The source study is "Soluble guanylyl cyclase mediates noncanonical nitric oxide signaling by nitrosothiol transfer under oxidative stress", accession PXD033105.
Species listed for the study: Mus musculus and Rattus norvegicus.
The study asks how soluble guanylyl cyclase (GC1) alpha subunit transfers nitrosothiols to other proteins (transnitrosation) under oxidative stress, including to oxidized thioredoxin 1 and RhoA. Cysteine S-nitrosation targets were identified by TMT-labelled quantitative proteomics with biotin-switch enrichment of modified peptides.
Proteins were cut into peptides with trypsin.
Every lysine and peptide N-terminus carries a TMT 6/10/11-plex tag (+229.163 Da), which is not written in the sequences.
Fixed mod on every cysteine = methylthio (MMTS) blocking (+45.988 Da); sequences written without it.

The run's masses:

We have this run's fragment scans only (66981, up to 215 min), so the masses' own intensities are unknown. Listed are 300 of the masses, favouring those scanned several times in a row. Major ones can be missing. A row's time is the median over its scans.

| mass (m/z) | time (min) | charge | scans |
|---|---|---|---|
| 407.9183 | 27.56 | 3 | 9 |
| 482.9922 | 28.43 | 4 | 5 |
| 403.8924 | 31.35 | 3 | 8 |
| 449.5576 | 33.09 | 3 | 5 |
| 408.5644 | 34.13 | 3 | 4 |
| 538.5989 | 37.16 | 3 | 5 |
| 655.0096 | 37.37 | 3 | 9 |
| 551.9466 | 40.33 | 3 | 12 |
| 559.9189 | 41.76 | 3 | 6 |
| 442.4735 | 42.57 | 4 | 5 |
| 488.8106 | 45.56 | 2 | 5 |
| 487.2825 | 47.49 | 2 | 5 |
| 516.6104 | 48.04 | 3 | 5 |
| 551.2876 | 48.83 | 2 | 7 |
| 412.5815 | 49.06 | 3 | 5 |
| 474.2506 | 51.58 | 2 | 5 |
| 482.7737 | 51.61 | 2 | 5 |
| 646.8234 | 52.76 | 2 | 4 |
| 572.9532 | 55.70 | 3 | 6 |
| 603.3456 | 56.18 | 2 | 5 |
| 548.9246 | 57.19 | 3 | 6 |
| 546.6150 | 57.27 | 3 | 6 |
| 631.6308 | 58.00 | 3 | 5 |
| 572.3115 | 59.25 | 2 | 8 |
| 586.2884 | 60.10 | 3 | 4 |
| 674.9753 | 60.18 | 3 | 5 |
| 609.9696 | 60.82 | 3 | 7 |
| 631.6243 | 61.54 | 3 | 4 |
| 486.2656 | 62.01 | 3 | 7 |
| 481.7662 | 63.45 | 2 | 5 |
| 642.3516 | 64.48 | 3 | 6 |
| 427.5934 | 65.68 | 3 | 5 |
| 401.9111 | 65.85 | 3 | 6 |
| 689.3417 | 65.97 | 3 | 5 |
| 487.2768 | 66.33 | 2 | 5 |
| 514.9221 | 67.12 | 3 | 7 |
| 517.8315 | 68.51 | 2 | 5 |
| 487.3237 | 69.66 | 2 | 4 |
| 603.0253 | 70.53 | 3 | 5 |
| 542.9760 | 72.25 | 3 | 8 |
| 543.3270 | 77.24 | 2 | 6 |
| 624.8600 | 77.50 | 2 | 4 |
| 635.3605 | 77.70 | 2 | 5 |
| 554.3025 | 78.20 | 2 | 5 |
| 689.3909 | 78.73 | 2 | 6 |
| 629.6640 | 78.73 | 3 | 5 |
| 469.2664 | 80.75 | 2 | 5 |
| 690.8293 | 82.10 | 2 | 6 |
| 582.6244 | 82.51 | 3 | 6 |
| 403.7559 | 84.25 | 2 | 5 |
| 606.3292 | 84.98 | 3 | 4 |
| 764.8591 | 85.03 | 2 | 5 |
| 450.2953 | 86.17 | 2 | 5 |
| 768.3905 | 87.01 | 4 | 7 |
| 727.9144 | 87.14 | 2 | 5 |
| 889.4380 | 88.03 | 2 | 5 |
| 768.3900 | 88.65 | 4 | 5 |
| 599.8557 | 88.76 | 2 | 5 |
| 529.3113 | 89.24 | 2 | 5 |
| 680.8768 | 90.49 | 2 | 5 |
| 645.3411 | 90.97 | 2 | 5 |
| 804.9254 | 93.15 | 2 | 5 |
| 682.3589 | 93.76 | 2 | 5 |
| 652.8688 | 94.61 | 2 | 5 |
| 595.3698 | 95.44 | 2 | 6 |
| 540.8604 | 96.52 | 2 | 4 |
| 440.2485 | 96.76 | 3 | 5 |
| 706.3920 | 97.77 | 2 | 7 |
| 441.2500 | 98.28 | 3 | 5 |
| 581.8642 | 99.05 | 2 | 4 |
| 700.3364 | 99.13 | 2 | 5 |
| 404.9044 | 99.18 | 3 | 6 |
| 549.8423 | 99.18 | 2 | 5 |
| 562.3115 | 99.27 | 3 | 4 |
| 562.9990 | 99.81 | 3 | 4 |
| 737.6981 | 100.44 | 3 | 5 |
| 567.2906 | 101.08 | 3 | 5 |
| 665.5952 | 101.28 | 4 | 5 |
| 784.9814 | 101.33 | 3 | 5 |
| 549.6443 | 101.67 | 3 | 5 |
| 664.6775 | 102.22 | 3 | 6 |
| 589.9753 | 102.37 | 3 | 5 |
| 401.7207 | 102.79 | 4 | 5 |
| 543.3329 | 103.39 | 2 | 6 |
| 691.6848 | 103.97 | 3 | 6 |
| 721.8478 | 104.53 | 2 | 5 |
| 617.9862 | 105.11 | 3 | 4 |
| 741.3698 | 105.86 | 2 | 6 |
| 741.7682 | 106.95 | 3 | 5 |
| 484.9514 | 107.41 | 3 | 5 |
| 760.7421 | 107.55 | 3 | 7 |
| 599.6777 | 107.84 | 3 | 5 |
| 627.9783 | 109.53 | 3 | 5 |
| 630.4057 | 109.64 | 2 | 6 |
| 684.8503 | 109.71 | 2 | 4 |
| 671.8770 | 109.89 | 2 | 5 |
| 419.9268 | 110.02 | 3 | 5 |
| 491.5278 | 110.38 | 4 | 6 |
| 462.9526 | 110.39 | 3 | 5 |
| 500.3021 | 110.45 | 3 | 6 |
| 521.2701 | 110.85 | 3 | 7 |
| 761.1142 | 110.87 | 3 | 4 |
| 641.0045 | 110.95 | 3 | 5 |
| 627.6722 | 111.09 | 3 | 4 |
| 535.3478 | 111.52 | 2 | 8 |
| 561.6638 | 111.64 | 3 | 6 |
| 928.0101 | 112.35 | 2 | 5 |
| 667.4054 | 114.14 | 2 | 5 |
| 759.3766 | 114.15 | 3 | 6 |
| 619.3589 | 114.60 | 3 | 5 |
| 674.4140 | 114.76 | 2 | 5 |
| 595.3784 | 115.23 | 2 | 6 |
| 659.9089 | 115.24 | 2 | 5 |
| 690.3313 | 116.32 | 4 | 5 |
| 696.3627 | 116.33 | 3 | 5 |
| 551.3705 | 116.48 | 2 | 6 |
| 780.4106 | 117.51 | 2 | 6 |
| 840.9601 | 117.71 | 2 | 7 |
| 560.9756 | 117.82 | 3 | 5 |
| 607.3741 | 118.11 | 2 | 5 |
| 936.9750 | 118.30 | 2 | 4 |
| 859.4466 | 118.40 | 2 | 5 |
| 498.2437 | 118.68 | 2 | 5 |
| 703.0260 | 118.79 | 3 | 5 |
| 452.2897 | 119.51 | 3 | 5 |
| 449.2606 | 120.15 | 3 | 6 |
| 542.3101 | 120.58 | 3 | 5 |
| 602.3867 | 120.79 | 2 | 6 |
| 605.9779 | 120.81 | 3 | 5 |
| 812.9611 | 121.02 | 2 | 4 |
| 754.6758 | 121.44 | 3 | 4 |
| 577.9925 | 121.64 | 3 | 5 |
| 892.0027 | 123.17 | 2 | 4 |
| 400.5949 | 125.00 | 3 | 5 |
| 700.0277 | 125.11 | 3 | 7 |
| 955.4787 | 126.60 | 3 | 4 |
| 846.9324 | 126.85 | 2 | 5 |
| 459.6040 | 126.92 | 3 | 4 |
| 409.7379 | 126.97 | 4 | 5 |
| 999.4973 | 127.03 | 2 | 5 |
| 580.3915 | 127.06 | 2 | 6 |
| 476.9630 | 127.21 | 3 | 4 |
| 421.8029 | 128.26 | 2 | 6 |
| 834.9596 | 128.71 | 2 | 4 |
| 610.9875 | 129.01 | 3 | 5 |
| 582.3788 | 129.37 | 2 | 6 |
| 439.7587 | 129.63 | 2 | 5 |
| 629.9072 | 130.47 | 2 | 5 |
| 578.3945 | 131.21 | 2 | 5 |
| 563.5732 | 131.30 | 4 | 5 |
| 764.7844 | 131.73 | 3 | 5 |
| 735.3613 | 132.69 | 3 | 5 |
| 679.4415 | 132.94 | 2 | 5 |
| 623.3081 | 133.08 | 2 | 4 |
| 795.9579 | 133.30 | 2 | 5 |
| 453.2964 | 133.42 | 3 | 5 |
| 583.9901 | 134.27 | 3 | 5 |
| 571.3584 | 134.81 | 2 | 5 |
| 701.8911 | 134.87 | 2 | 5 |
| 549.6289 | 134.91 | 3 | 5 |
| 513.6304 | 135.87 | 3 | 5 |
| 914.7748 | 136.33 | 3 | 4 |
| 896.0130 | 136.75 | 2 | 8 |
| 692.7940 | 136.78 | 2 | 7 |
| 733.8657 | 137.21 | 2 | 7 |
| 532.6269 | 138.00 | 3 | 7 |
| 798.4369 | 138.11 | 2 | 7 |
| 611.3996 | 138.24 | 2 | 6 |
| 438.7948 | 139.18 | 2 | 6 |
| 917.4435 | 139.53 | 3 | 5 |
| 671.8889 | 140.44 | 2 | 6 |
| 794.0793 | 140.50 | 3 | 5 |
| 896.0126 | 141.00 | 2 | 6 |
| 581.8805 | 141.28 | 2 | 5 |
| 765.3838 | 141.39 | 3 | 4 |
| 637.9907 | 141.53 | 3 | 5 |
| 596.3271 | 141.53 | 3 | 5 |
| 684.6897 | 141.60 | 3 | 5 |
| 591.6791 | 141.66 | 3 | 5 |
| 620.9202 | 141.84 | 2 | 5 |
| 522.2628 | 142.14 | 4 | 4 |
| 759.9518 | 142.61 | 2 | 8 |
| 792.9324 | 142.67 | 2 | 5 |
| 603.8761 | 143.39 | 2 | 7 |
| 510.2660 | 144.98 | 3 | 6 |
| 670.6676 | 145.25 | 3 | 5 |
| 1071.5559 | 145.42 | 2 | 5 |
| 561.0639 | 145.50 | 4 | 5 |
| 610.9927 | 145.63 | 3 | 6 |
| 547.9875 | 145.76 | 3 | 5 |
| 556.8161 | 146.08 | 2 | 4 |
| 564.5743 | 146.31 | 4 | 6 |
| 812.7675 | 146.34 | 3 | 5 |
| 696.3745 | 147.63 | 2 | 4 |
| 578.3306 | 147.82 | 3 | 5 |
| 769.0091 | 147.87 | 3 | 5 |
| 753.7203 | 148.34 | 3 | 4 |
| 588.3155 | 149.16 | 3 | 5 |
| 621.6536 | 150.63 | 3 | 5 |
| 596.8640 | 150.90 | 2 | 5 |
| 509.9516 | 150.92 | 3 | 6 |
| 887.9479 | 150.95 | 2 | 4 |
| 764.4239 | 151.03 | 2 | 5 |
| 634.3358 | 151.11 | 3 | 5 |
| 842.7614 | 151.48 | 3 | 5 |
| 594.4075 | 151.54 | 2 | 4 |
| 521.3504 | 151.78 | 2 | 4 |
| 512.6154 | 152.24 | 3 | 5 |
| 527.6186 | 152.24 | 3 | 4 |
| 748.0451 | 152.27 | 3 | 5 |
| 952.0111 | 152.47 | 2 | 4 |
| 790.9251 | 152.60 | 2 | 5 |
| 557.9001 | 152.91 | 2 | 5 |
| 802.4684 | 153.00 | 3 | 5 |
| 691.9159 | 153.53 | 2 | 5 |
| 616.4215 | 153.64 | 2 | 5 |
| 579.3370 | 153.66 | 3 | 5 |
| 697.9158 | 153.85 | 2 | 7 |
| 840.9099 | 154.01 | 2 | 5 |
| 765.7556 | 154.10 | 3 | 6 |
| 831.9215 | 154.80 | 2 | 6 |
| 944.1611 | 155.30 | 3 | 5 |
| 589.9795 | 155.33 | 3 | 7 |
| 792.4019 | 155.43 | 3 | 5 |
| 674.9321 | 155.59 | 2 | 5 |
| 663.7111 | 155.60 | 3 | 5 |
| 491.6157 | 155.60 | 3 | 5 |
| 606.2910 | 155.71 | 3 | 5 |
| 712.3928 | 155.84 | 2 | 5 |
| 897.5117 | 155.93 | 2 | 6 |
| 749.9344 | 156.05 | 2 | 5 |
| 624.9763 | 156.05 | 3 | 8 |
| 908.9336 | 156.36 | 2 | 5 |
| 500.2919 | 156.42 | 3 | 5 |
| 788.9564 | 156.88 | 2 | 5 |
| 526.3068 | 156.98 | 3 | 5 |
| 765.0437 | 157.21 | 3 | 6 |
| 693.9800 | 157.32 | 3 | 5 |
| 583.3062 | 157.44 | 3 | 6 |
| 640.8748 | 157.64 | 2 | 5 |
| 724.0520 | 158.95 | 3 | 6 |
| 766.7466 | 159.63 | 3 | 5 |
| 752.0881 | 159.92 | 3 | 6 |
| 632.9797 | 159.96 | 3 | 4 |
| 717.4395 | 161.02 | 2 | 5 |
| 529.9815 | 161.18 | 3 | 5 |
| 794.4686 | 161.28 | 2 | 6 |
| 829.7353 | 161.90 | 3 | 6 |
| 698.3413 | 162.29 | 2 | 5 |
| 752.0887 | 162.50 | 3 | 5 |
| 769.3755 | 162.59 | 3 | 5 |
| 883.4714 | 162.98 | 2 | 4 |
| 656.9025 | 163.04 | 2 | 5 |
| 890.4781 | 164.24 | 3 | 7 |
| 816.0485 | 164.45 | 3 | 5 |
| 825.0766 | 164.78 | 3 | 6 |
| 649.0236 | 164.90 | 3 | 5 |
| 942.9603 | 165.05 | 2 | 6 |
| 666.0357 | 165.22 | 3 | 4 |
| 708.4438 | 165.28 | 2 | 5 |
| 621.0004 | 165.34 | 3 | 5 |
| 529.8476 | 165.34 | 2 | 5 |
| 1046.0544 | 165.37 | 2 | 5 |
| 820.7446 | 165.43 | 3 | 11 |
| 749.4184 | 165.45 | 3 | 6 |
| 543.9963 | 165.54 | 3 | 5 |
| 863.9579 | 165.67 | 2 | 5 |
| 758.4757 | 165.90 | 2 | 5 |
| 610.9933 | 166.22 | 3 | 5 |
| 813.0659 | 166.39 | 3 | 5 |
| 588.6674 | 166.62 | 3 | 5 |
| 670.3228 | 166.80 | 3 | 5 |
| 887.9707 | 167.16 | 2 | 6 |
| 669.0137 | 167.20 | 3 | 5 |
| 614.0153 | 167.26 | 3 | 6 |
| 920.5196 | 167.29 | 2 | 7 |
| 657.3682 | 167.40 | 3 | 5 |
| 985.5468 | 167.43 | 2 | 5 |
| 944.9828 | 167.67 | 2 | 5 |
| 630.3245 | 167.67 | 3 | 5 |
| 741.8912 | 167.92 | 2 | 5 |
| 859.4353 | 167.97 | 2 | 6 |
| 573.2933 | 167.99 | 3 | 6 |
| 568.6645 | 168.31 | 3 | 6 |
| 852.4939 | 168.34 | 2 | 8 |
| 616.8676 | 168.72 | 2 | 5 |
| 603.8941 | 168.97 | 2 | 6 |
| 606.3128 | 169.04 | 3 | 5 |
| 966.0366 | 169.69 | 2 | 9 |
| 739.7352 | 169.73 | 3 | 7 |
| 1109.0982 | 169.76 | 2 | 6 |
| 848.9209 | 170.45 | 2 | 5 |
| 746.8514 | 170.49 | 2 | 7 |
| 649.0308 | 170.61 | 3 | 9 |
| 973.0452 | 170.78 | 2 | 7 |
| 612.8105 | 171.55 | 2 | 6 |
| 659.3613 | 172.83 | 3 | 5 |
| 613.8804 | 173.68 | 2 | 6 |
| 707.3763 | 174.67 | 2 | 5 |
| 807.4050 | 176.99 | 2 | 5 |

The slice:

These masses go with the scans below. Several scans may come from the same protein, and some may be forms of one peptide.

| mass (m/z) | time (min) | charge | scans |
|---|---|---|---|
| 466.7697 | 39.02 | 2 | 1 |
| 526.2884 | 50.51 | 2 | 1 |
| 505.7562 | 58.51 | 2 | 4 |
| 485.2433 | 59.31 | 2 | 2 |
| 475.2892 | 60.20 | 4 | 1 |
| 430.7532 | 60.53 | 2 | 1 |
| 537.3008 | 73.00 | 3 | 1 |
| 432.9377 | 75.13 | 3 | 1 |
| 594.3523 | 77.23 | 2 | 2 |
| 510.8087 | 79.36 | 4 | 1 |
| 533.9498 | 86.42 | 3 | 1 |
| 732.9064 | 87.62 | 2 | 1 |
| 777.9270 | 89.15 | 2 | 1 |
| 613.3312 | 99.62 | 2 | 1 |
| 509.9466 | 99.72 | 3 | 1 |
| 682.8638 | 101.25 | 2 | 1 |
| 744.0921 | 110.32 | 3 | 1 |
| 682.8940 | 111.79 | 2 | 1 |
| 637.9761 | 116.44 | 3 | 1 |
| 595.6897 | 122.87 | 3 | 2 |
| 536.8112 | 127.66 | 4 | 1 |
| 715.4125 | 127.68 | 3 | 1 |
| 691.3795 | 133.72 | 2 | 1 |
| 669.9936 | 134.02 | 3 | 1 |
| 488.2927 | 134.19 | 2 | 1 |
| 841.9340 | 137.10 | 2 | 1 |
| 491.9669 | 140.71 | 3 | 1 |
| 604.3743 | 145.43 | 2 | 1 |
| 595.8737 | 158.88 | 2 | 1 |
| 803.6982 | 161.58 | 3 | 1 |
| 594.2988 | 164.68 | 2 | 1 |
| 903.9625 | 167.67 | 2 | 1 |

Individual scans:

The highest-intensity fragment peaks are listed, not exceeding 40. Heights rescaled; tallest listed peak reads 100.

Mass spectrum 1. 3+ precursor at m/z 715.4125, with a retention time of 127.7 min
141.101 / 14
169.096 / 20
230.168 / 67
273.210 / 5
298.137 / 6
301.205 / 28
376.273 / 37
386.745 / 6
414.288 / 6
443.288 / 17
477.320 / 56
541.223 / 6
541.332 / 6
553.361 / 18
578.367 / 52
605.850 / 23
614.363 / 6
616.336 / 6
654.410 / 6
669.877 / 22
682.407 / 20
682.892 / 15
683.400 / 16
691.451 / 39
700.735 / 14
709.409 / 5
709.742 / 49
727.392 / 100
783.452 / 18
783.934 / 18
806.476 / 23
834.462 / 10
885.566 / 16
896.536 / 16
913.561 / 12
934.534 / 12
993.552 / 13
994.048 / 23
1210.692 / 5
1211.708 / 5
Peak assignments: {"727.392": "b11^2+", "230.168": "whole tag", "477.320": "y2", "578.367": "y3", "709.742": "precursor-NH3^3+", "691.451": "y4", "376.273": "y1", "301.205": "b1", "605.850": "b9^2+", "806.476": "y5", "669.877": "b10^2+", "169.096": "internal-PA", "682.407": "b4-NH3", "553.361": "b3-NH3", "783.452": "b5-NH3", "783.934": "b12^2+", "896.536": "b6-NH3", "885.566": "a6", "141.101": "internal-PA-CO", "934.534": "y6", "913.561": "b6", "834.462": "b13^2+", "541.332": "b8^2+", "616.336": "y9^2+", "541.223": "internal-PAEQD", "298.137": "internal-PAE", "414.288": "b2", "709.409": "precursor-H2O^3+", "1210.692": "b9", "273.210": "a1"}
Putative peptide: ALRETLPAEQDLTTK - 99%
From: Proteasome subunit alpha type-1 (Psma1, P18420, Rattus norvegicus)

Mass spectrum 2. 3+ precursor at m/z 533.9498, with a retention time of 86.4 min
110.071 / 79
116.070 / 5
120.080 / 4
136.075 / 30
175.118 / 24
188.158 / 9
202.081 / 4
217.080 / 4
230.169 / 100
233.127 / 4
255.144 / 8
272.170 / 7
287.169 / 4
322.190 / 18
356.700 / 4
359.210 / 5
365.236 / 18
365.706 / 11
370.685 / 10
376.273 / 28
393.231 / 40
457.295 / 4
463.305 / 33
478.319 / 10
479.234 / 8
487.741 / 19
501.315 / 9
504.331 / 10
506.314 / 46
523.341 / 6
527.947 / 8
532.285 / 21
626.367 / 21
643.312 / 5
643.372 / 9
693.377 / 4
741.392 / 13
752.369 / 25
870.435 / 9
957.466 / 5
Peak assignments: {"230.169": "whole tag", "110.071": "immonium H", "506.314": "b2", "393.231": "b1", "463.305": "y2", "136.075": "immonium Y", "376.273": "y1", "626.367": "y3", "487.741": "b6^2+", "322.190": "b3^2+", "365.236": "a1", "741.392": "y4", "365.706": "b4^2+", "478.319": "a2", "870.435": "y5", "643.372": "b3", "527.947": "precursor-H2O^3+", "479.234": "y6^2+", "957.466": "y6", "356.700": "b4-H2O^2+", "217.080": "internal-SE"}
Putative peptide: YIHSEDYSK - 99%
From: CD82 antigen (Cd82, O70352, Rattus norvegicus)

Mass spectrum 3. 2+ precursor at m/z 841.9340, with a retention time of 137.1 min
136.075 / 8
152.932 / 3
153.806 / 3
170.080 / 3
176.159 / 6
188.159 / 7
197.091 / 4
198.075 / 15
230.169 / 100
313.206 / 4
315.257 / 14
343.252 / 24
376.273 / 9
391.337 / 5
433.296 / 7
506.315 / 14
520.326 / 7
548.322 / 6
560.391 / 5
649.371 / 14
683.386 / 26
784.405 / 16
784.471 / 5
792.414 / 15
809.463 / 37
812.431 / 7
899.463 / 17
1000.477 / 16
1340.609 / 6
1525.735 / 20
Peak assignments: {"230.169": "whole tag", "683.386": "y4", "343.252": "b1", "899.463": "y6", "1000.477": "b6", "784.405": "b4", "506.315": "b2", "315.257": "a1", "376.273": "y1", "136.075": "immonium Y", "520.326": "y3", "1340.609": "y9"}
Putative peptide: LYYDTDYGSK - 98%
From: Something about silencing protein 10 (Utp3, Q6AXX4, Rattus norvegicus)

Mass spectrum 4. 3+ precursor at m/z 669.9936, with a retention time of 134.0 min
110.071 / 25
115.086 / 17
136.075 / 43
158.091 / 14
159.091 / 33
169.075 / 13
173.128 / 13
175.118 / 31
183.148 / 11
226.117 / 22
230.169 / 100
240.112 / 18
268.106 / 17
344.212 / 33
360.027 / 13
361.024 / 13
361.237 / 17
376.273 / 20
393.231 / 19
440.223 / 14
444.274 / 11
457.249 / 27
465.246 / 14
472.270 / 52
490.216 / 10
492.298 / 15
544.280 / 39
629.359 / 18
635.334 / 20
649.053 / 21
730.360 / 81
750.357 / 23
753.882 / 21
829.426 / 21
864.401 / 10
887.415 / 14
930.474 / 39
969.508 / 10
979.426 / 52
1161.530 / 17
Peak assignments: {"230.169": "whole tag", "730.360": "y6", "979.426": "b6", "472.270": "b2", "136.075": "immonium Y", "544.280": "y5", "930.474": "y8", "344.212": "b1", "159.091": "immonium W", "175.118": "y1", "457.249": "y4", "750.357": "b4", "226.117": "internal-PQ", "829.426": "y7", "635.334": "b3", "1161.530": "b8-H2O", "440.223": "y4-NH3", "158.091": "y1-NH3", "444.274": "a2", "864.401": "b5"}
Putative peptide: NQYDNDVTVWSPQGR - 99%
From: Proteasome subunit alpha type-1 (Psma1, P18420, Rattus norvegicus)

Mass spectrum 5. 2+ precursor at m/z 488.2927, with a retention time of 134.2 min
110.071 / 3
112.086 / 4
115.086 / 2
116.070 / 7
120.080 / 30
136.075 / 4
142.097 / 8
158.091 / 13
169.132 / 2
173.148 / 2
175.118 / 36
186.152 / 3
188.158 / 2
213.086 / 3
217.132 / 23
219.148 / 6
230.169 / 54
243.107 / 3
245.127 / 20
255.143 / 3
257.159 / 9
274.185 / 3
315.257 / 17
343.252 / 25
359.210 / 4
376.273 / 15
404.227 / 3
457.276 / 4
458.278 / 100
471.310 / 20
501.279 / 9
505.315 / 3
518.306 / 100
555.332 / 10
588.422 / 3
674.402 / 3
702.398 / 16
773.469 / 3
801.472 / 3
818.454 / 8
Peak assignments: none made
Putative peptide: no confident match

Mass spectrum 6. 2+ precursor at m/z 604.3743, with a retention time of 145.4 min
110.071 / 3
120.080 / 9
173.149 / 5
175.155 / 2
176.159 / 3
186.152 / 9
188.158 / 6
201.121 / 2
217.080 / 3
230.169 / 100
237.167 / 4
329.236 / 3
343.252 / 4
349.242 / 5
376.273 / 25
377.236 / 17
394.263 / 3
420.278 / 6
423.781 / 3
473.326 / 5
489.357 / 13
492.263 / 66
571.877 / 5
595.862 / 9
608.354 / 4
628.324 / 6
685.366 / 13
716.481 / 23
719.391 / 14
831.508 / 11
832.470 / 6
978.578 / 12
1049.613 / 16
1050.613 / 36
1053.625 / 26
Peak assignments: none made
Putative peptide: unknown

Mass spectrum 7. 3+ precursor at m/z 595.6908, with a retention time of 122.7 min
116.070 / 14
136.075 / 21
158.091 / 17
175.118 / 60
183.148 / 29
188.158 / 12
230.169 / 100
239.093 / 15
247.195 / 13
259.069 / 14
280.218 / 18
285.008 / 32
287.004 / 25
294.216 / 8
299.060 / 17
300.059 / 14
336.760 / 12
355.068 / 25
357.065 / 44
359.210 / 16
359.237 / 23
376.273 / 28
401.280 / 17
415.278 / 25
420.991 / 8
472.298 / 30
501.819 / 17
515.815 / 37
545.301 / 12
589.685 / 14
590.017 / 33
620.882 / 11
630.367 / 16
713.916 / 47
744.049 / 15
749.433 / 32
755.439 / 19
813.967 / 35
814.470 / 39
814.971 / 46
Peak assignments: {"230.169": "whole tag", "175.118": "y1", "713.916": "b9^2+", "515.815": "b5^2+", "590.017": "precursor-NH3^3+", "749.433": "b10^2+", "472.298": "b4^2+", "415.278": "b3^2+", "359.237": "y3", "755.439": "y7", "158.091": "y1-NH3", "589.685": "precursor-H2O^3+", "545.301": "y5", "620.882": "b7^2+", "294.216": "b1^2+"}
Putative peptide: KLENSPLGEALR - 99%
From: OCIA domain-containing protein 1 (Ociad1, Q5XIG4, Rattus norvegicus)

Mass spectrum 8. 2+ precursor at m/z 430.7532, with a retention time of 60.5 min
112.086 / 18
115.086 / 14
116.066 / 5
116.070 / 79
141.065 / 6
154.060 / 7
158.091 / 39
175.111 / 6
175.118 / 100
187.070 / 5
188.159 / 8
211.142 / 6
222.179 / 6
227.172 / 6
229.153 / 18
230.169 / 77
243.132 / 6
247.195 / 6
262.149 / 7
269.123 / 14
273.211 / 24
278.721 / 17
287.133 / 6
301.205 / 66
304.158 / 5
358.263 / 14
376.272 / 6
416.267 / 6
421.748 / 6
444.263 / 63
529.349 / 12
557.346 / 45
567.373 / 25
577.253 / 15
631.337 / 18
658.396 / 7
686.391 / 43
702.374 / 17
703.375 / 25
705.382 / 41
Peak assignments: none made
Putative peptide: unknown

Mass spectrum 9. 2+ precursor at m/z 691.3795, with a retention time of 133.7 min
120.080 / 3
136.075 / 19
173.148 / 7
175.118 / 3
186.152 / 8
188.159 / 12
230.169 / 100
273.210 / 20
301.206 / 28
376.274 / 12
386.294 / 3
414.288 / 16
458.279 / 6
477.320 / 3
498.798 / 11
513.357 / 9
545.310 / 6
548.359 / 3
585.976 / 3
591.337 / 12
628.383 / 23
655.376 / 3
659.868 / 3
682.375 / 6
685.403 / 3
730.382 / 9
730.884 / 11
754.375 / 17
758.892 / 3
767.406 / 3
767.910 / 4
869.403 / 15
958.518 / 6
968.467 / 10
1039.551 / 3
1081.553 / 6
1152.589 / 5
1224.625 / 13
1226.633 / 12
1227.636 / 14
Peak assignments: {"230.169": "whole tag", "301.206": "b1", "628.383": "b4", "273.210": "a1", "754.375": "y5", "414.288": "b2", "869.403": "y6", "376.274": "y1", "968.467": "y7", "513.357": "b3", "682.375": "precursor-H2O^2+", "1081.553": "y8", "386.294": "a2", "548.359": "y3", "685.403": "b5", "477.320": "y2"}
Putative peptide: ALVDGCATK - 99%
From: Collagen alpha-1(V) chain (Col5a1, Q9JI03, Rattus norvegicus)

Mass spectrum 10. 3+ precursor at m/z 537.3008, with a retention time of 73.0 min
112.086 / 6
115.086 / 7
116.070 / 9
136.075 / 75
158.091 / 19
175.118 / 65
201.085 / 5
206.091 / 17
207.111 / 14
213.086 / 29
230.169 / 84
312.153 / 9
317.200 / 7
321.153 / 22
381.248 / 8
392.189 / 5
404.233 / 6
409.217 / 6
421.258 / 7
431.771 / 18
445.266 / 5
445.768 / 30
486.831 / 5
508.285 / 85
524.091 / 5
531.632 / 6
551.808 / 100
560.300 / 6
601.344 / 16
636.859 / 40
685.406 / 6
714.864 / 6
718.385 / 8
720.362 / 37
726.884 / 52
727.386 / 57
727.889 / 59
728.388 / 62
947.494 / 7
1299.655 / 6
Peak assignments: {"551.808": "b6^2+", "508.285": "y4", "230.169": "whole tag", "136.075": "immonium Y", "175.118": "y1", "636.859": "b8^2+", "720.362": "y6", "445.768": "b4^2+", "213.086": "internal-PD", "321.153": "y2-NH3", "158.091": "y1-NH3", "601.344": "b7^2+", "312.153": "internal-PDV", "718.385": "b9^2+", "381.248": "b3^2+", "317.200": "b1", "409.217": "y3", "404.233": "b2", "112.086": "immonium R-NH3", "392.189": "y3-NH3"}
Putative peptide: SSKEPDVAYR - 99%
From: Collagen alpha-1(V) chain (Col5a1, Q9JI03, Rattus norvegicus)

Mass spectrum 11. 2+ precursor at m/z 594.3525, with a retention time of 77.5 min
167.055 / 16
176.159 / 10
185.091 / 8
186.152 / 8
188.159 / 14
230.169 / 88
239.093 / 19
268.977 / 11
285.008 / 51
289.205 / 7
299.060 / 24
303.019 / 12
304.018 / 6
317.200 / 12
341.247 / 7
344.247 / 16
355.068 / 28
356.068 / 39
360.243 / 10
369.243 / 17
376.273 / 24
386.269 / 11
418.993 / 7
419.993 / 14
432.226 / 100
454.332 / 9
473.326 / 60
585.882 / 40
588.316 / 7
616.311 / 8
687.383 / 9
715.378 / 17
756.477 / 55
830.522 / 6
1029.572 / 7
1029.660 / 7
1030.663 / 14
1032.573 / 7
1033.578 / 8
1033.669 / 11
Peak assignments: {"432.226": "b2", "230.169": "whole tag", "473.326": "y2", "756.477": "y5", "376.273": "y1", "715.378": "b5", "317.200": "b1", "687.383": "a5", "616.311": "b4", "588.316": "a4", "289.205": "a1"}
Putative peptide: SDPSVPK - 65%; alternatively something unlisted - 35%
From: 5-aminolevulinate synthase, non-specific, mitochondrial (Alas1, P13195, Rattus norvegicus), if the peptide is right

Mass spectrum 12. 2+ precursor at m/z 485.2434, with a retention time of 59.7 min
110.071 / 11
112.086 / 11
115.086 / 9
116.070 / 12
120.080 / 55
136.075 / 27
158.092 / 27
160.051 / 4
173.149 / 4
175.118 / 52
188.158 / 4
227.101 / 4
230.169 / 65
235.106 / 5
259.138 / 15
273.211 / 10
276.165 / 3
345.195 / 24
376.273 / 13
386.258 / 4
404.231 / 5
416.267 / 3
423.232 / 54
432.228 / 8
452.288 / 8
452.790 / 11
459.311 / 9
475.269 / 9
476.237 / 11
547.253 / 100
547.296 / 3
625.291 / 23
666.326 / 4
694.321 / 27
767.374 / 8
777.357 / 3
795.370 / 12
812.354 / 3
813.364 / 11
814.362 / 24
Peak assignments: none made
Putative peptide: unassigned

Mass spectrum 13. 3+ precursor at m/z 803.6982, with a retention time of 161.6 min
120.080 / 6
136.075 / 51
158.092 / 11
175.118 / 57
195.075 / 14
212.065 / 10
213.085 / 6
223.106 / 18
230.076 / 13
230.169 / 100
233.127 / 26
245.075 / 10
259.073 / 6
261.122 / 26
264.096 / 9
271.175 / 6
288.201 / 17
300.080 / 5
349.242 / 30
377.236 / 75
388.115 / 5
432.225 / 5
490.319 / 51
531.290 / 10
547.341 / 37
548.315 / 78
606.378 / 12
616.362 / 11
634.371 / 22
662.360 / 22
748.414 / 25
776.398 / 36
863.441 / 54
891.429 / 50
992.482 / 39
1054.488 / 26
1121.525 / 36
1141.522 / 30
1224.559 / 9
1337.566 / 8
Peak assignments: {"230.169": "whole tag", "548.315": "y4", "377.236": "b1", "175.118": "y1", "863.441": "b6", "490.319": "b2", "136.075": "immonium Y", "891.429": "y7", "992.482": "b7", "547.341": "b3", "1121.525": "b8", "776.398": "y6", "1141.522": "y9", "349.242": "a1", "1054.488": "y8", "233.127": "internal-PY-CO", "261.122": "internal-PY", "748.414": "b5", "662.360": "y5", "634.371": "b4", "288.201": "y2", "230.076": "internal-ND", "606.378": "a4", "616.362": "b4-H2O", "158.092": "y1-NH3", "531.290": "y4-NH3", "245.075": "internal-DE", "1224.559": "y10-CH4SO", "271.175": "y2-NH3", "120.080": "immonium F"}
Putative peptide: FLGSNDEEM[Oxidation]SYDNNPYIR - 99%
From: Collagen alpha-1(V) chain (Col5a1, Q9JI03, Rattus norvegicus)

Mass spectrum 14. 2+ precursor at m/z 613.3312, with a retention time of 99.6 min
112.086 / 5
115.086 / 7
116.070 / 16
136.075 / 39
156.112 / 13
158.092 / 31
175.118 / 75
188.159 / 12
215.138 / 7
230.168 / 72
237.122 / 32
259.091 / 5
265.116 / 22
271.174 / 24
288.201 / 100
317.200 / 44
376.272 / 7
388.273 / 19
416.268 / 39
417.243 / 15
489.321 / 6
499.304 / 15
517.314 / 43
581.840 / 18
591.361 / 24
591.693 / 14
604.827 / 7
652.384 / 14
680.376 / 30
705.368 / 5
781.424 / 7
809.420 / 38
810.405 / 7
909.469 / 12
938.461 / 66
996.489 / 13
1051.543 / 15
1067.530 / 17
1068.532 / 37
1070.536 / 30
Peak assignments: {"288.201": "y2", "175.118": "y1", "230.168": "whole tag", "938.461": "b6", "317.200": "b1", "517.314": "b3", "136.075": "immonium Y", "416.268": "b2", "809.420": "b5", "237.122": "internal-TY-CO", "158.092": "y1-NH3", "680.376": "b4", "271.174": "y2-NH3", "265.116": "internal-TY", "388.273": "a2", "1051.543": "b7", "499.304": "b3-H2O", "417.243": "y3", "652.384": "a4", "909.469": "y7", "781.424": "a5", "489.321": "a3", "112.086": "immonium R-NH3", "259.091": "internal-EE"}
Putative peptide: SVTYEELR - 99%
From: OCIA domain-containing protein 1 (Ociad1, Q5XIG4, Rattus norvegicus)

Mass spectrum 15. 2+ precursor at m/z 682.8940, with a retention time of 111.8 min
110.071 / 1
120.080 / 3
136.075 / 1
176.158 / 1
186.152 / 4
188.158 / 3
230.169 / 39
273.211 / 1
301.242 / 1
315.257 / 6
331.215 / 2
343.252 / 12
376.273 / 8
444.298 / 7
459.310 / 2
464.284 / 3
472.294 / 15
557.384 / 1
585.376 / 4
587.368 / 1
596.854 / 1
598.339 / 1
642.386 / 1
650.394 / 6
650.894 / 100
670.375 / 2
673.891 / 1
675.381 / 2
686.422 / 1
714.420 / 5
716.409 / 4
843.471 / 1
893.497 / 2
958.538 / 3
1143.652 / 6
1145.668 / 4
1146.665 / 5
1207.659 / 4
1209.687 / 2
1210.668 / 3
Peak assignments: {"650.894": "precursor-CH4SO^2+", "230.169": "whole tag", "472.294": "b2", "343.252": "b1", "376.273": "y1", "444.298": "a2", "315.257": "a1", "714.420": "b4", "585.376": "b3", "716.409": "y4-CH4SO", "958.538": "y6-CH4SO", "893.497": "y5", "459.310": "y2-CH4SO", "673.891": "precursor-H2O^2+", "587.368": "y3-CH4SO", "557.384": "a3", "686.422": "a4"}
Putative peptide: LEIEQM[Oxidation]K - 98%
From: Collagen alpha-1(V) chain (Col5a1, Q9JI03, Rattus norvegicus)

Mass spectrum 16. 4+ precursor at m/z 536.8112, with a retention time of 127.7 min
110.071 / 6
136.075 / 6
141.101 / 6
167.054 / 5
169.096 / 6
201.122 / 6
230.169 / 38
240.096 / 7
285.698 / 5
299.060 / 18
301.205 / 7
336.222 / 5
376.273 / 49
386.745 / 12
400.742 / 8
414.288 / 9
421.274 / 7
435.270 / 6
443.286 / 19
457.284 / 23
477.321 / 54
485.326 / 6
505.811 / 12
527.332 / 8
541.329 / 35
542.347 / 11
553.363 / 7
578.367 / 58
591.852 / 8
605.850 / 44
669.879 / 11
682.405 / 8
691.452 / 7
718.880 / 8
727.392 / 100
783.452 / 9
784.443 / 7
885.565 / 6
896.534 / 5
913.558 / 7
The same neutral mass as scan 1, at another charge and at about the same time. Shared peaks include scan 1's b8^2+, b9^2+, b10^2+, b11^2+, y1, y2, y3 and y4.
Peak assignments: {"727.392": "b11^2+", "578.367": "y3", "477.321": "y2", "376.273": "y1", "605.850": "b9^2+", "230.169": "whole tag", "541.329": "b8^2+", "457.284": "b6^2+", "505.811": "b7^2+", "669.879": "b10^2+", "414.288": "b2", "783.452": "b5-NH3", "400.742": "b5^2+", "682.405": "b4-NH3", "718.880": "b11-NH3^2+", "691.452": "y4", "553.363": "b3-NH3", "301.205": "b1", "913.558": "b6", "141.101": "internal-PA-CO", "169.096": "internal-PA", "885.565": "a6", "285.698": "b3^2+", "896.534": "b6-NH3"}
Putative peptide: ALRETLPAEQDLTTK - 99%
From: Proteasome subunit alpha type-1 (Psma1, P18420, Rattus norvegicus)

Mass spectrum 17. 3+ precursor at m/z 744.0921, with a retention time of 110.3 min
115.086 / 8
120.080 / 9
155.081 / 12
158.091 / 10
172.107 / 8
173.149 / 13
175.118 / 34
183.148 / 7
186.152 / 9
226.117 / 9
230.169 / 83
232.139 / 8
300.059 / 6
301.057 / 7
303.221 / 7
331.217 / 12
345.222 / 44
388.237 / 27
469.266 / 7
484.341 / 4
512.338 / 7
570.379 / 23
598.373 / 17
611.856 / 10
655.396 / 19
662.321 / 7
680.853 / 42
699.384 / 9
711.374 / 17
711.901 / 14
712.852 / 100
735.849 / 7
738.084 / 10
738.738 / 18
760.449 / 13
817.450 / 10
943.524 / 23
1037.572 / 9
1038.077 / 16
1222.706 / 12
Peak assignments: {"230.169": "whole tag", "345.222": "y3", "175.118": "y1", "388.237": "b2", "570.379": "a4", "943.524": "b16^2+", "655.396": "b5", "711.374": "y7", "598.373": "b4", "760.449": "b12^2+", "331.217": "b1", "1222.706": "y10", "738.084": "precursor-H2O^3+", "158.091": "y1-NH3", "611.856": "y10^2+", "226.117": "internal-GAP", "303.221": "a1", "512.338": "internal-PGK"}
Putative peptide: TGPIGPQGAPGKPGPDGLR - 90%
From: Collagen alpha-1(V) chain (Col5a1, Q9JI03, Rattus norvegicus)

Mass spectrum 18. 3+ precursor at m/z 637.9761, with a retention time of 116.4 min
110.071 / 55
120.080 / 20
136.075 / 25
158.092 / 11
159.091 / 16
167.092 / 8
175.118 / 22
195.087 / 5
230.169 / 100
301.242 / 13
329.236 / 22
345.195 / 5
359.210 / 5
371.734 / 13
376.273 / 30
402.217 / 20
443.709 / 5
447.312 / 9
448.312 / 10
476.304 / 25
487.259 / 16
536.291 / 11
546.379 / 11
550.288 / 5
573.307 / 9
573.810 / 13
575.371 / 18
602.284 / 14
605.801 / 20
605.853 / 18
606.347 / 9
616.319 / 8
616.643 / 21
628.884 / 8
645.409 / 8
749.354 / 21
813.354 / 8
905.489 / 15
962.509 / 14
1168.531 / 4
Peak assignments: {"230.169": "whole tag", "110.071": "immonium H", "476.304": "b2", "175.118": "y1", "329.236": "b1", "749.354": "y7-CH4SO", "616.643": "precursor-CH4SO^3+", "120.080": "immonium F", "575.371": "b3", "487.259": "y5-CH4SO", "905.489": "b6", "962.509": "b7", "602.284": "y6-CH4SO", "301.242": "a1", "158.092": "y1-NH3", "448.312": "a2", "813.354": "y7", "550.288": "b8^2+"}
Putative peptide: VFVNTDGHFDM[Oxidation]ATGR - 99%
From: Complement C1q tumor necrosis factor-related protein 6 (C1qtnf6, Q3T1I2, Rattus norvegicus)

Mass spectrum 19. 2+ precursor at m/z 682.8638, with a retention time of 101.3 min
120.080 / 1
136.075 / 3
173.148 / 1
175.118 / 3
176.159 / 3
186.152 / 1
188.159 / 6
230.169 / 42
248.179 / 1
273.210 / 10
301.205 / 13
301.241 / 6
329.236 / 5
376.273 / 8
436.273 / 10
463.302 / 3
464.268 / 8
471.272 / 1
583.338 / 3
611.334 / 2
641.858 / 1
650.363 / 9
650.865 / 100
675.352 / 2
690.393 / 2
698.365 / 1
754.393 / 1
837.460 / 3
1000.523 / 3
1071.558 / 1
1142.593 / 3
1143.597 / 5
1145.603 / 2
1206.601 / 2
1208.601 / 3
Peak assignments: {"650.865": "precursor-CH4SO^2+", "230.169": "whole tag", "301.205": "b1", "273.210": "a1", "436.273": "a2", "464.268": "b2", "376.273": "y1", "136.075": "immonium Y", "837.460": "y6-CH4SO", "463.302": "y2", "583.338": "a3", "1000.523": "y7-CH4SO", "690.393": "y5-CH4SO", "611.334": "b3", "698.365": "b4", "120.080": "immonium F", "754.393": "y5"}
Putative peptide: AYFSGM[Oxidation]SK - 99%
From: 5-aminolevulinate synthase, non-specific, mitochondrial (Alas1, P13195, Rattus norvegicus)

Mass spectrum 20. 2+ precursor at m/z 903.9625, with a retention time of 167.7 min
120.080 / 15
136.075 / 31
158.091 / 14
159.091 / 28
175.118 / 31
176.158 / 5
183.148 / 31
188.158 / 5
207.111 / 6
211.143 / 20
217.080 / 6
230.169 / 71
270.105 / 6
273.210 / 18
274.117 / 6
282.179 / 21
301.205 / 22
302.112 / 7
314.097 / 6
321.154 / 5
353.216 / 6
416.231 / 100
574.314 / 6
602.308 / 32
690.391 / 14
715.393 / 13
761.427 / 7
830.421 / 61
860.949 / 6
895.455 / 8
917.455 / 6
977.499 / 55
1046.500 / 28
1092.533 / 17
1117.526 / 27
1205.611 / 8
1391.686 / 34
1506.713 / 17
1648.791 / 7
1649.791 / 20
Peak assignments: {"416.231": "b2", "230.169": "whole tag", "830.421": "b5", "977.499": "y9", "1391.686": "y12", "602.308": "b3", "175.118": "y1", "183.148": "internal-PL-CO", "136.075": "immonium Y", "1046.500": "b7", "159.091": "immonium W", "1117.526": "b8", "301.205": "b1", "282.179": "internal-APL", "211.143": "internal-PL", "273.210": "a1", "1092.533": "y10", "1506.713": "y13", "690.391": "y6", "158.091": "y1-NH3", "715.393": "b4", "1205.611": "y11", "895.455": "precursor-NH3^2+", "761.427": "y7", "302.112": "internal-DW", "274.117": "internal-DW-CO", "917.455": "b6", "353.216": "internal-APLA", "574.314": "a3", "217.080": "internal-SE", "321.154": "y2-NH3"}
Putative peptide: ADWLDSEAPLAAYR - 99%
From: Peroxisomal acyl-coenzyme A oxidase 3 (Acox3, Q63448, Rattus norvegicus)

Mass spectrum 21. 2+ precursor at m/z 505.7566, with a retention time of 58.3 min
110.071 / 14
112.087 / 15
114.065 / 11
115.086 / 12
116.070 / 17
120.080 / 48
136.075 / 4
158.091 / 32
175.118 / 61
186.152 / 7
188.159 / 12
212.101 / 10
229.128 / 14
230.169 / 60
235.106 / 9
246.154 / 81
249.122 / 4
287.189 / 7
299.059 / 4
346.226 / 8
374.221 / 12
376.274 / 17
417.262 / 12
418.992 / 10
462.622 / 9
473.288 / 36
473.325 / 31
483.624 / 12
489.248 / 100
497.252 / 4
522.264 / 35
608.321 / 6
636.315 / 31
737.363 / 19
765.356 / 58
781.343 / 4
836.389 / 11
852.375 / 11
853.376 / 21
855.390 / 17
Peak assignments: {"489.248": "b3", "246.154": "y2", "175.118": "y1", "230.169": "whole tag", "765.356": "b5", "120.080": "immonium F", "522.264": "y4", "158.091": "y1-NH3", "636.315": "b4", "737.363": "a5", "112.087": "immonium R-NH3", "229.128": "y2-NH3", "374.221": "b2", "836.389": "b6", "346.226": "a2", "287.189": "b1", "608.321": "a4"}
Putative peptide: GSDFEAR - 99%
From: Peroxisomal acyl-coenzyme A oxidase 3 (Acox3, Q63448, Rattus norvegicus)

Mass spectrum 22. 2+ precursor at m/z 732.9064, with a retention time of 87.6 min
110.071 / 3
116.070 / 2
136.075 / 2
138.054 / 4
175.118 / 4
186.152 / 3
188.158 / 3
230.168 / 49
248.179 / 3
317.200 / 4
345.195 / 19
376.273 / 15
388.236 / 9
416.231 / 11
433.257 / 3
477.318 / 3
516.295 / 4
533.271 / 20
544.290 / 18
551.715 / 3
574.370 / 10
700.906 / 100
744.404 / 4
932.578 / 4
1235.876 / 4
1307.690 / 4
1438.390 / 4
Peak assignments: {"700.906": "precursor-CH4SO^2+", "230.168": "whole tag", "345.195": "b1", "544.290": "b3", "376.273": "y1", "416.231": "b2", "574.370": "y3", "388.236": "a2", "516.295": "a3", "744.404": "b5", "317.200": "a1", "477.318": "y2"}
Putative peptide: DAQLSM[Oxidation]PTK - 99%
From: Collagen alpha-1(V) chain (Col5a1, Q9JI03, Rattus norvegicus)

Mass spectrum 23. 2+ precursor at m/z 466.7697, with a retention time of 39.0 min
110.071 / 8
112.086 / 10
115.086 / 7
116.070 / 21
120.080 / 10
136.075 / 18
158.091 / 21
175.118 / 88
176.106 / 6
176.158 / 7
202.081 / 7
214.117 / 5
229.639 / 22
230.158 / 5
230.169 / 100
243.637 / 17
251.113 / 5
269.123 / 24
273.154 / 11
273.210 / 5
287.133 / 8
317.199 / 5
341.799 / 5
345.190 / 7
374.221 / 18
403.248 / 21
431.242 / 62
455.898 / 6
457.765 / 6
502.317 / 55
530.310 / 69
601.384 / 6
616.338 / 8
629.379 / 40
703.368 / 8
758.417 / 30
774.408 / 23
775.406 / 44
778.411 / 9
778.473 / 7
Peak assignments: {"230.169": "whole tag", "175.118": "y1", "530.310": "b4", "431.242": "b3", "502.317": "a4", "629.379": "b5", "758.417": "b6", "403.248": "a3", "158.091": "y1-NH3", "374.221": "b2", "112.086": "immonium R-NH3", "287.133": "y2-NH3", "616.338": "y6", "601.384": "a5", "457.765": "precursor-H2O^2+", "317.199": "b1", "214.117": "internal-GGV"}
Putative peptide: SGGVVER - 98%
From: Polyribonucleotide 5'-hydroxyl-kinase Clp1 (Clp1, Q5PQL4, Rattus norvegicus)

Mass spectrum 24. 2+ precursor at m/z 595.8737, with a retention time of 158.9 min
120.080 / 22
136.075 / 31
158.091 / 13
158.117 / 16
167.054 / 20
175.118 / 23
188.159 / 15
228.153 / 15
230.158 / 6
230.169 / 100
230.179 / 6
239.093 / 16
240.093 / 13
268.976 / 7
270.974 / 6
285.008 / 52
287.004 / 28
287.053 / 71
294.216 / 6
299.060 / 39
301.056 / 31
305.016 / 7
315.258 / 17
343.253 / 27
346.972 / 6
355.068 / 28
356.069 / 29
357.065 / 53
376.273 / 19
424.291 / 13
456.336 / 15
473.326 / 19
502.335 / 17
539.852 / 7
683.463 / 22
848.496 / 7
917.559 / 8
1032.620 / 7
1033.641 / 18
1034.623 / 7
Peak assignments: {"230.169": "whole tag", "136.075": "immonium Y", "343.253": "b1", "175.118": "y1", "683.463": "b4", "315.258": "a1", "456.336": "b2", "158.091": "y1-NH3", "917.559": "b6", "848.496": "y7"}
Putative peptide: LLLNYAVR - 99%
From: Polyribonucleotide 5'-hydroxyl-kinase Clp1 (Clp1, Q5PQL4, Rattus norvegicus)

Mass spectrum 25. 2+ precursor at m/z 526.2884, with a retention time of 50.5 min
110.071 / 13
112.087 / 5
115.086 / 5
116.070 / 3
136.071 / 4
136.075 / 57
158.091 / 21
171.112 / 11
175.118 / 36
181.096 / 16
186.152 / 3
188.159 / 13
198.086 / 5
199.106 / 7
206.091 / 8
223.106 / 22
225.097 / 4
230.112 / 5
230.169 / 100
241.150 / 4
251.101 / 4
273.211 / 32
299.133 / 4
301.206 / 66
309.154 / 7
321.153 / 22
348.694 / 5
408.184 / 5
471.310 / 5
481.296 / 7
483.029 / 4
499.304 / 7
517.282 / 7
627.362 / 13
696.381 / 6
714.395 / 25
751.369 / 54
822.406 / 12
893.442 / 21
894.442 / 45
Peak assignments: {"230.169": "whole tag", "301.206": "b1", "136.075": "immonium Y", "751.369": "y6", "175.118": "y1", "273.211": "a1", "714.395": "b5", "321.153": "y2-NH3", "223.106": "internal-SY-CO", "158.091": "y1-NH3", "181.096": "internal-PT-H2O", "627.362": "b4", "171.112": "internal-PT-CO", "199.106": "internal-PT", "517.282": "precursor-H2O^2+", "481.296": "b3-H2O", "499.304": "b3", "696.381": "b5-H2O", "471.310": "a3", "112.087": "immonium R-NH3", "408.184": "y3-NH3", "230.112": "internal-TQ", "251.101": "internal-SY"}
Putative peptide: APTQSYR - 95%
From: Protein FAM162A (Fam162a, Q4QQV3, Rattus norvegicus)

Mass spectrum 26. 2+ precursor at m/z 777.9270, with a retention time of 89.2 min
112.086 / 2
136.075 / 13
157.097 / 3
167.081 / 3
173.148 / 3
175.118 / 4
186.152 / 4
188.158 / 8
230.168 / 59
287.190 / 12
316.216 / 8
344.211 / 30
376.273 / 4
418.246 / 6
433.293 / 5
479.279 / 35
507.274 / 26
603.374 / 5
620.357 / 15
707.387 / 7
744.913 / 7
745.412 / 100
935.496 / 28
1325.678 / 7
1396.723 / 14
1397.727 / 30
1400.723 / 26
Peak assignments: {"230.168": "whole tag", "479.279": "a3", "344.211": "b2", "935.496": "y7", "507.274": "b3", "620.357": "b4", "136.075": "immonium Y", "287.190": "b1", "316.216": "a2", "707.387": "b5", "433.293": "y2", "376.273": "y1"}
Putative peptide: GGYISGEQTGK - 99%
From: Peroxisomal acyl-coenzyme A oxidase 3 (Acox3, Q63448, Rattus norvegicus)

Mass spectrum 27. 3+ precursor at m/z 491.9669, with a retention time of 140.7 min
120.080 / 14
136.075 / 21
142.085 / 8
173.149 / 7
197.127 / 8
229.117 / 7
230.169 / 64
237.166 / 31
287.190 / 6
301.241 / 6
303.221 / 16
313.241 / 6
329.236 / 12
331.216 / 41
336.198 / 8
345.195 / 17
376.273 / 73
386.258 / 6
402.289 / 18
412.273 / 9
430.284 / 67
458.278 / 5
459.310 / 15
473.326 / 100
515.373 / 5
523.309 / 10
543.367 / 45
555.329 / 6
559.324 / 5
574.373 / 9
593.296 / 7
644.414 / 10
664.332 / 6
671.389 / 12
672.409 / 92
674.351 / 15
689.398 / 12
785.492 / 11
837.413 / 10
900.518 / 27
Peak assignments: {"473.326": "y2", "672.409": "b4", "376.273": "y1", "430.284": "b2", "230.169": "whole tag", "543.367": "b3", "331.216": "b1", "237.166": "y2^2+", "900.518": "b6", "402.289": "a2", "303.221": "a1", "689.398": "y4", "671.389": "y4-H2O", "785.492": "b5", "644.414": "a4", "412.273": "b2-H2O", "574.373": "y3", "336.198": "y4-H2O^2+", "229.117": "internal-ID", "515.373": "a3"}
Putative peptide: TVLEIDTPK - 99%
From: Collagen alpha-1(V) chain (Col5a1, Q9JI03, Rattus norvegicus)

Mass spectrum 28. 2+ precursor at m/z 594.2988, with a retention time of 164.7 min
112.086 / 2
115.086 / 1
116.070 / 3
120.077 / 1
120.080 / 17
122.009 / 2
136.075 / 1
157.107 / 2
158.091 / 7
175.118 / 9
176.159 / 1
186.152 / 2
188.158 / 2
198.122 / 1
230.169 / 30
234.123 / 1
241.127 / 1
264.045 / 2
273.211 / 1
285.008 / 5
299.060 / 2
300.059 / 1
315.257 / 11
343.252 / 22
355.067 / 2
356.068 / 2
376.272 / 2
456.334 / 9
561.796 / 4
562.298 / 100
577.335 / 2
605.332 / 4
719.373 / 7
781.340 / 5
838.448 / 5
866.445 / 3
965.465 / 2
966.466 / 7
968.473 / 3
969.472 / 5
Peak assignments: {"562.298": "precursor-CH4SO^2+", "230.169": "whole tag", "343.252": "b1", "120.080": "immonium F", "315.257": "a1", "456.334": "b2", "175.118": "y1", "158.091": "y1-NH3", "719.373": "b4", "838.448": "a5", "781.340": "y6-CH4SO", "605.332": "b3", "866.445": "b5", "112.086": "immonium R-NH3", "157.107": "y1-H2O", "577.335": "a3"}
Putative peptide: LLCNFM[Oxidation]R - 99%
From: Proteasome subunit alpha type-1 (Psma1, P18420, Rattus norvegicus)

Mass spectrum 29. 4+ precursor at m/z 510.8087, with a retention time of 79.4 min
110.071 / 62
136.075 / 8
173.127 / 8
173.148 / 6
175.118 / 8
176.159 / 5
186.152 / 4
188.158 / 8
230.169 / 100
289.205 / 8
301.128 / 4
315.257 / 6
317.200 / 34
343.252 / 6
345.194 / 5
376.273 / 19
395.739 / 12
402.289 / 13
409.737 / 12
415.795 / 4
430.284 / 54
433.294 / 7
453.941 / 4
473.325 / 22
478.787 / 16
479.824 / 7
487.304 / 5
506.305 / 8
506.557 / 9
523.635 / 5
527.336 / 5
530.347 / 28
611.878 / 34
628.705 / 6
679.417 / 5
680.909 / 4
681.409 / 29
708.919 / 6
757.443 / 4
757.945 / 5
Peak assignments: {"230.169": "whole tag", "110.071": "immonium H", "430.284": "b2", "611.878": "y6^2+", "317.200": "b1", "681.409": "b5", "530.347": "y5^2+", "473.325": "y2", "376.273": "y1", "402.289": "a2", "409.737": "b6^2+", "506.557": "precursor-H2O^4+ isotope", "506.305": "precursor-H2O^4+", "136.075": "immonium Y", "289.205": "a1", "479.824": "y4^2+", "708.919": "y8^2+", "527.336": "b3", "757.945": "y9^2+ isotope", "415.795": "y3^2+", "301.128": "internal-HY", "453.941": "y7^3+", "757.443": "y9^2+"}
Putative peptide: SLPPGHYTQKPK - 99%
From: OCIA domain-containing protein 1 (Ociad1, Q5XIG4, Rattus norvegicus)

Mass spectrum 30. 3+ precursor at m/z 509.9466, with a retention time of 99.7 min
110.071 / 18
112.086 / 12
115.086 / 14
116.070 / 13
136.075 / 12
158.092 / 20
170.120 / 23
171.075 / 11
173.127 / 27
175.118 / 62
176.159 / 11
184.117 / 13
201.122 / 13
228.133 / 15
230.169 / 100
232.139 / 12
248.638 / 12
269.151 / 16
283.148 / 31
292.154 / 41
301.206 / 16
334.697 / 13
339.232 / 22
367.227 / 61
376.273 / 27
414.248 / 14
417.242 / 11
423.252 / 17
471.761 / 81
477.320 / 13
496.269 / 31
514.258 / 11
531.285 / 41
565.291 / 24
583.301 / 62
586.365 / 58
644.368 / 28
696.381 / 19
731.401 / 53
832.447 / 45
Peak assignments: {"230.169": "whole tag", "583.301": "b3", "175.118": "y1", "367.227": "b1", "731.401": "y6", "832.447": "y7", "292.154": "b3^2+", "531.285": "y4", "496.269": "b2", "283.148": "b3-H2O^2+", "644.368": "y5", "173.127": "internal-SL-CO", "565.291": "b3-H2O", "339.232": "a1", "158.092": "y1-NH3", "696.381": "b4", "110.071": "immonium H", "228.133": "internal-LN", "184.117": "b1^2+", "201.122": "internal-SL", "248.638": "b2^2+", "112.086": "immonium R-NH3", "417.242": "y3", "514.258": "y4-NH3"}
Putative peptide: HESLTSLNLER - 99%
From: Protein FAM162A (Fam162a, Q4QQV3, Rattus norvegicus)

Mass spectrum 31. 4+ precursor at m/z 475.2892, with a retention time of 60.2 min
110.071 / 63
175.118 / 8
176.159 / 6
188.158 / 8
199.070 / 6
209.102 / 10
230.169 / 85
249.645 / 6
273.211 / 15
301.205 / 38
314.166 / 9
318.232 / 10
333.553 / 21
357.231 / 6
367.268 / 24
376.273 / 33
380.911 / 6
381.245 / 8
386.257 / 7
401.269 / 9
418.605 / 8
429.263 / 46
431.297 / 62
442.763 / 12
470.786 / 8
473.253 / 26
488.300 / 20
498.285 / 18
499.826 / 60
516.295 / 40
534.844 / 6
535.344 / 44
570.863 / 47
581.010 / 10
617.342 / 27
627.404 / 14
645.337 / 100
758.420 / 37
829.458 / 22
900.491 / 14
Peak assignments: {"645.337": "b4", "230.169": "whole tag", "110.071": "immonium H", "431.297": "y3^2+", "499.826": "y4^2+", "570.863": "y6^2+", "429.263": "b2", "535.344": "y5^2+", "516.295": "b3", "301.205": "b1", "758.420": "b5", "376.273": "y1", "617.342": "a4", "367.268": "y2^2+", "829.458": "b6", "333.553": "y4^3+", "488.300": "a3", "498.285": "b3-H2O", "273.211": "a1", "900.491": "b7", "627.404": "y7^2+", "209.102": "internal-AH", "401.269": "a2", "314.166": "internal-ELA", "381.245": "y6^3+ isotope", "470.786": "precursor-H2O^4+", "418.605": "y7^3+", "357.231": "y5^3+", "380.911": "y6^3+"}
Putative peptide: AQSELAAHQKK - 99%
From: Proteasome subunit alpha type-1 (Psma1, P18420, Rattus norvegicus)

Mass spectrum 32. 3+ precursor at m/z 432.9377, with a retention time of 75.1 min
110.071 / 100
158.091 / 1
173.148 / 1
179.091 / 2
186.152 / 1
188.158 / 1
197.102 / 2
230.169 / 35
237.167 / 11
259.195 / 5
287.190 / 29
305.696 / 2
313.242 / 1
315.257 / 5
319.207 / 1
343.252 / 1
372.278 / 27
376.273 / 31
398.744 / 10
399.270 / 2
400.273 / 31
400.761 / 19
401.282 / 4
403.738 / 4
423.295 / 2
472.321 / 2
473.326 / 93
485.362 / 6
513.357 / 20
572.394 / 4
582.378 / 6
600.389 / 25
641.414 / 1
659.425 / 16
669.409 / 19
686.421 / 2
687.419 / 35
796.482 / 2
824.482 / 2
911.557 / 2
Peak assignments: {"110.071": "immonium H", "473.326": "y2", "230.169": "whole tag", "687.419": "b5", "400.273": "b2", "376.273": "y1", "287.190": "b1", "372.278": "a2", "600.389": "b4", "513.357": "b3", "669.409": "b5-H2O", "659.425": "a5", "237.167": "y2^2+", "582.378": "b4-H2O", "485.362": "a3", "259.195": "a1", "403.738": "b6-H2O^2+", "572.394": "a4", "305.696": "y3^2+", "796.482": "a6", "824.482": "b6"}
Putative peptide: GILSSHPK - 99%
From: OCIA domain-containing protein 1 (Ociad1, Q5XIG4, Rattus norvegicus)

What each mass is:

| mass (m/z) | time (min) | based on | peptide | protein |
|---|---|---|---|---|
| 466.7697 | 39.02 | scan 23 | SGGVVER | Clp1 |
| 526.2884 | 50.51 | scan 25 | APTQSYR | Fam162a |
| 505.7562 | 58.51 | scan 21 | GSDFEAR | Acox3 |
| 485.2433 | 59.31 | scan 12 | no label | - |
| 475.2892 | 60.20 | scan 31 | AQSELAAHQKK | Psma1 |
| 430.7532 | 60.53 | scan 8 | no label | - |
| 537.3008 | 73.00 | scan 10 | SSKEPDVAYR | Col5a1 |
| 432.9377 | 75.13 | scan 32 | GILSSHPK | Ociad1 |
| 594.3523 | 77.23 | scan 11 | SDPSVPK (uncertain) | Alas1, if the peptide is right |
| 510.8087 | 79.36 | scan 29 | SLPPGHYTQKPK | Ociad1 |
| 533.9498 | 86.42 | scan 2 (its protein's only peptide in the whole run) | YIHSEDYSK | Cd82 (rests on one peptide) |
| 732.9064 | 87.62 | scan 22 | DAQLSM[Oxidation]PTK | Col5a1 |
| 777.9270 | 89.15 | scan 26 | GGYISGEQTGK | Acox3 |
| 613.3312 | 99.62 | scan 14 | SVTYEELR | Ociad1 |
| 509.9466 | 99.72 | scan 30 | HESLTSLNLER | Fam162a |
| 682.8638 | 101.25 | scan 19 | AYFSGM[Oxidation]SK | Alas1 |
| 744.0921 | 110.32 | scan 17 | TGPIGPQGAPGKPGPDGLR | Col5a1 |
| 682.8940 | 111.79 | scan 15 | LEIEQM[Oxidation]K | Col5a1 |
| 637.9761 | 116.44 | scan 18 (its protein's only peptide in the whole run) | VFVNTDGHFDM[Oxidation]ATGR | C1qtnf6 (rests on one peptide) |
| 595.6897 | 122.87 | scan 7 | KLENSPLGEALR | Ociad1 |
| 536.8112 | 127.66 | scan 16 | ALRETLPAEQDLTTK | Psma1 |
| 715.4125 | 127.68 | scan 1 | ALRETLPAEQDLTTK | Psma1 |
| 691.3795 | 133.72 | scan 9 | ALVDGCATK | Col5a1 |
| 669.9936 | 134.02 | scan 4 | NQYDNDVTVWSPQGR | Psma1 |
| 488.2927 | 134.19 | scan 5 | no label | - |
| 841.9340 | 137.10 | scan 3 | LYYDTDYGSK | Utp3 |
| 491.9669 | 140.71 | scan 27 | TVLEIDTPK | Col5a1 |
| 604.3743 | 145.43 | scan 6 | no label | - |
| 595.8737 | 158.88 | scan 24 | LLLNYAVR | Clp1 |
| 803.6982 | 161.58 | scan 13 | FLGSNDEEM[Oxidation]SYDNNPYIR | Col5a1 |
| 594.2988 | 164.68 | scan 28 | LLCNFM[Oxidation]R | Psma1 |
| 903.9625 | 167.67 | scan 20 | ADWLDSEAPLAAYR | Acox3 |

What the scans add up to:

- Scans 1, 4, 16, 28 and 31: 4 peptides of Proteasome subunit alpha type-1 (Psma1, P18420, Rattus norvegicus). These scans cover residues 4-18, 52-62, 83-89 and 194-208 of its 263 residues.
- Scans 7, 14, 29 and 32: 4 peptides of OCIA domain-containing protein 1 (Ociad1, Q5XIG4, Rattus norvegicus). These scans cover residues 65-72, 104-115, 122-133 and 198-205 of its 247 residues.
- Scans 9, 10, 13, 15, 17, 22 and 27: 7 peptides of Collagen alpha-1(V) chain (Col5a1, Q9JI03, Rattus norvegicus). These scans cover residues 67-76, 80-88, 1424-1442, 1622-1628, 1768-1794 and 1800-1808 of its 1840 residues.
- Scans 20, 21 and 26: 3 peptides of Peroxisomal acyl-coenzyme A oxidase 3 (Acox3, Q63448, Rattus norvegicus). These scans cover residues 506-519, 541-547 and 610-620 of its 700 residues.
- Scans 23 and 24: 2 peptides of Polyribonucleotide 5'-hydroxyl-kinase Clp1 (Clp1, Q5PQL4, Rattus norvegicus). These scans cover residues 133-140 and 282-288 of its 425 residues.
- Scans 25 and 30: 2 peptides of Protein FAM162A (Fam162a, Q4QQV3, Rattus norvegicus). These scans cover residues 50-56 and 130-140 of its 155 residues.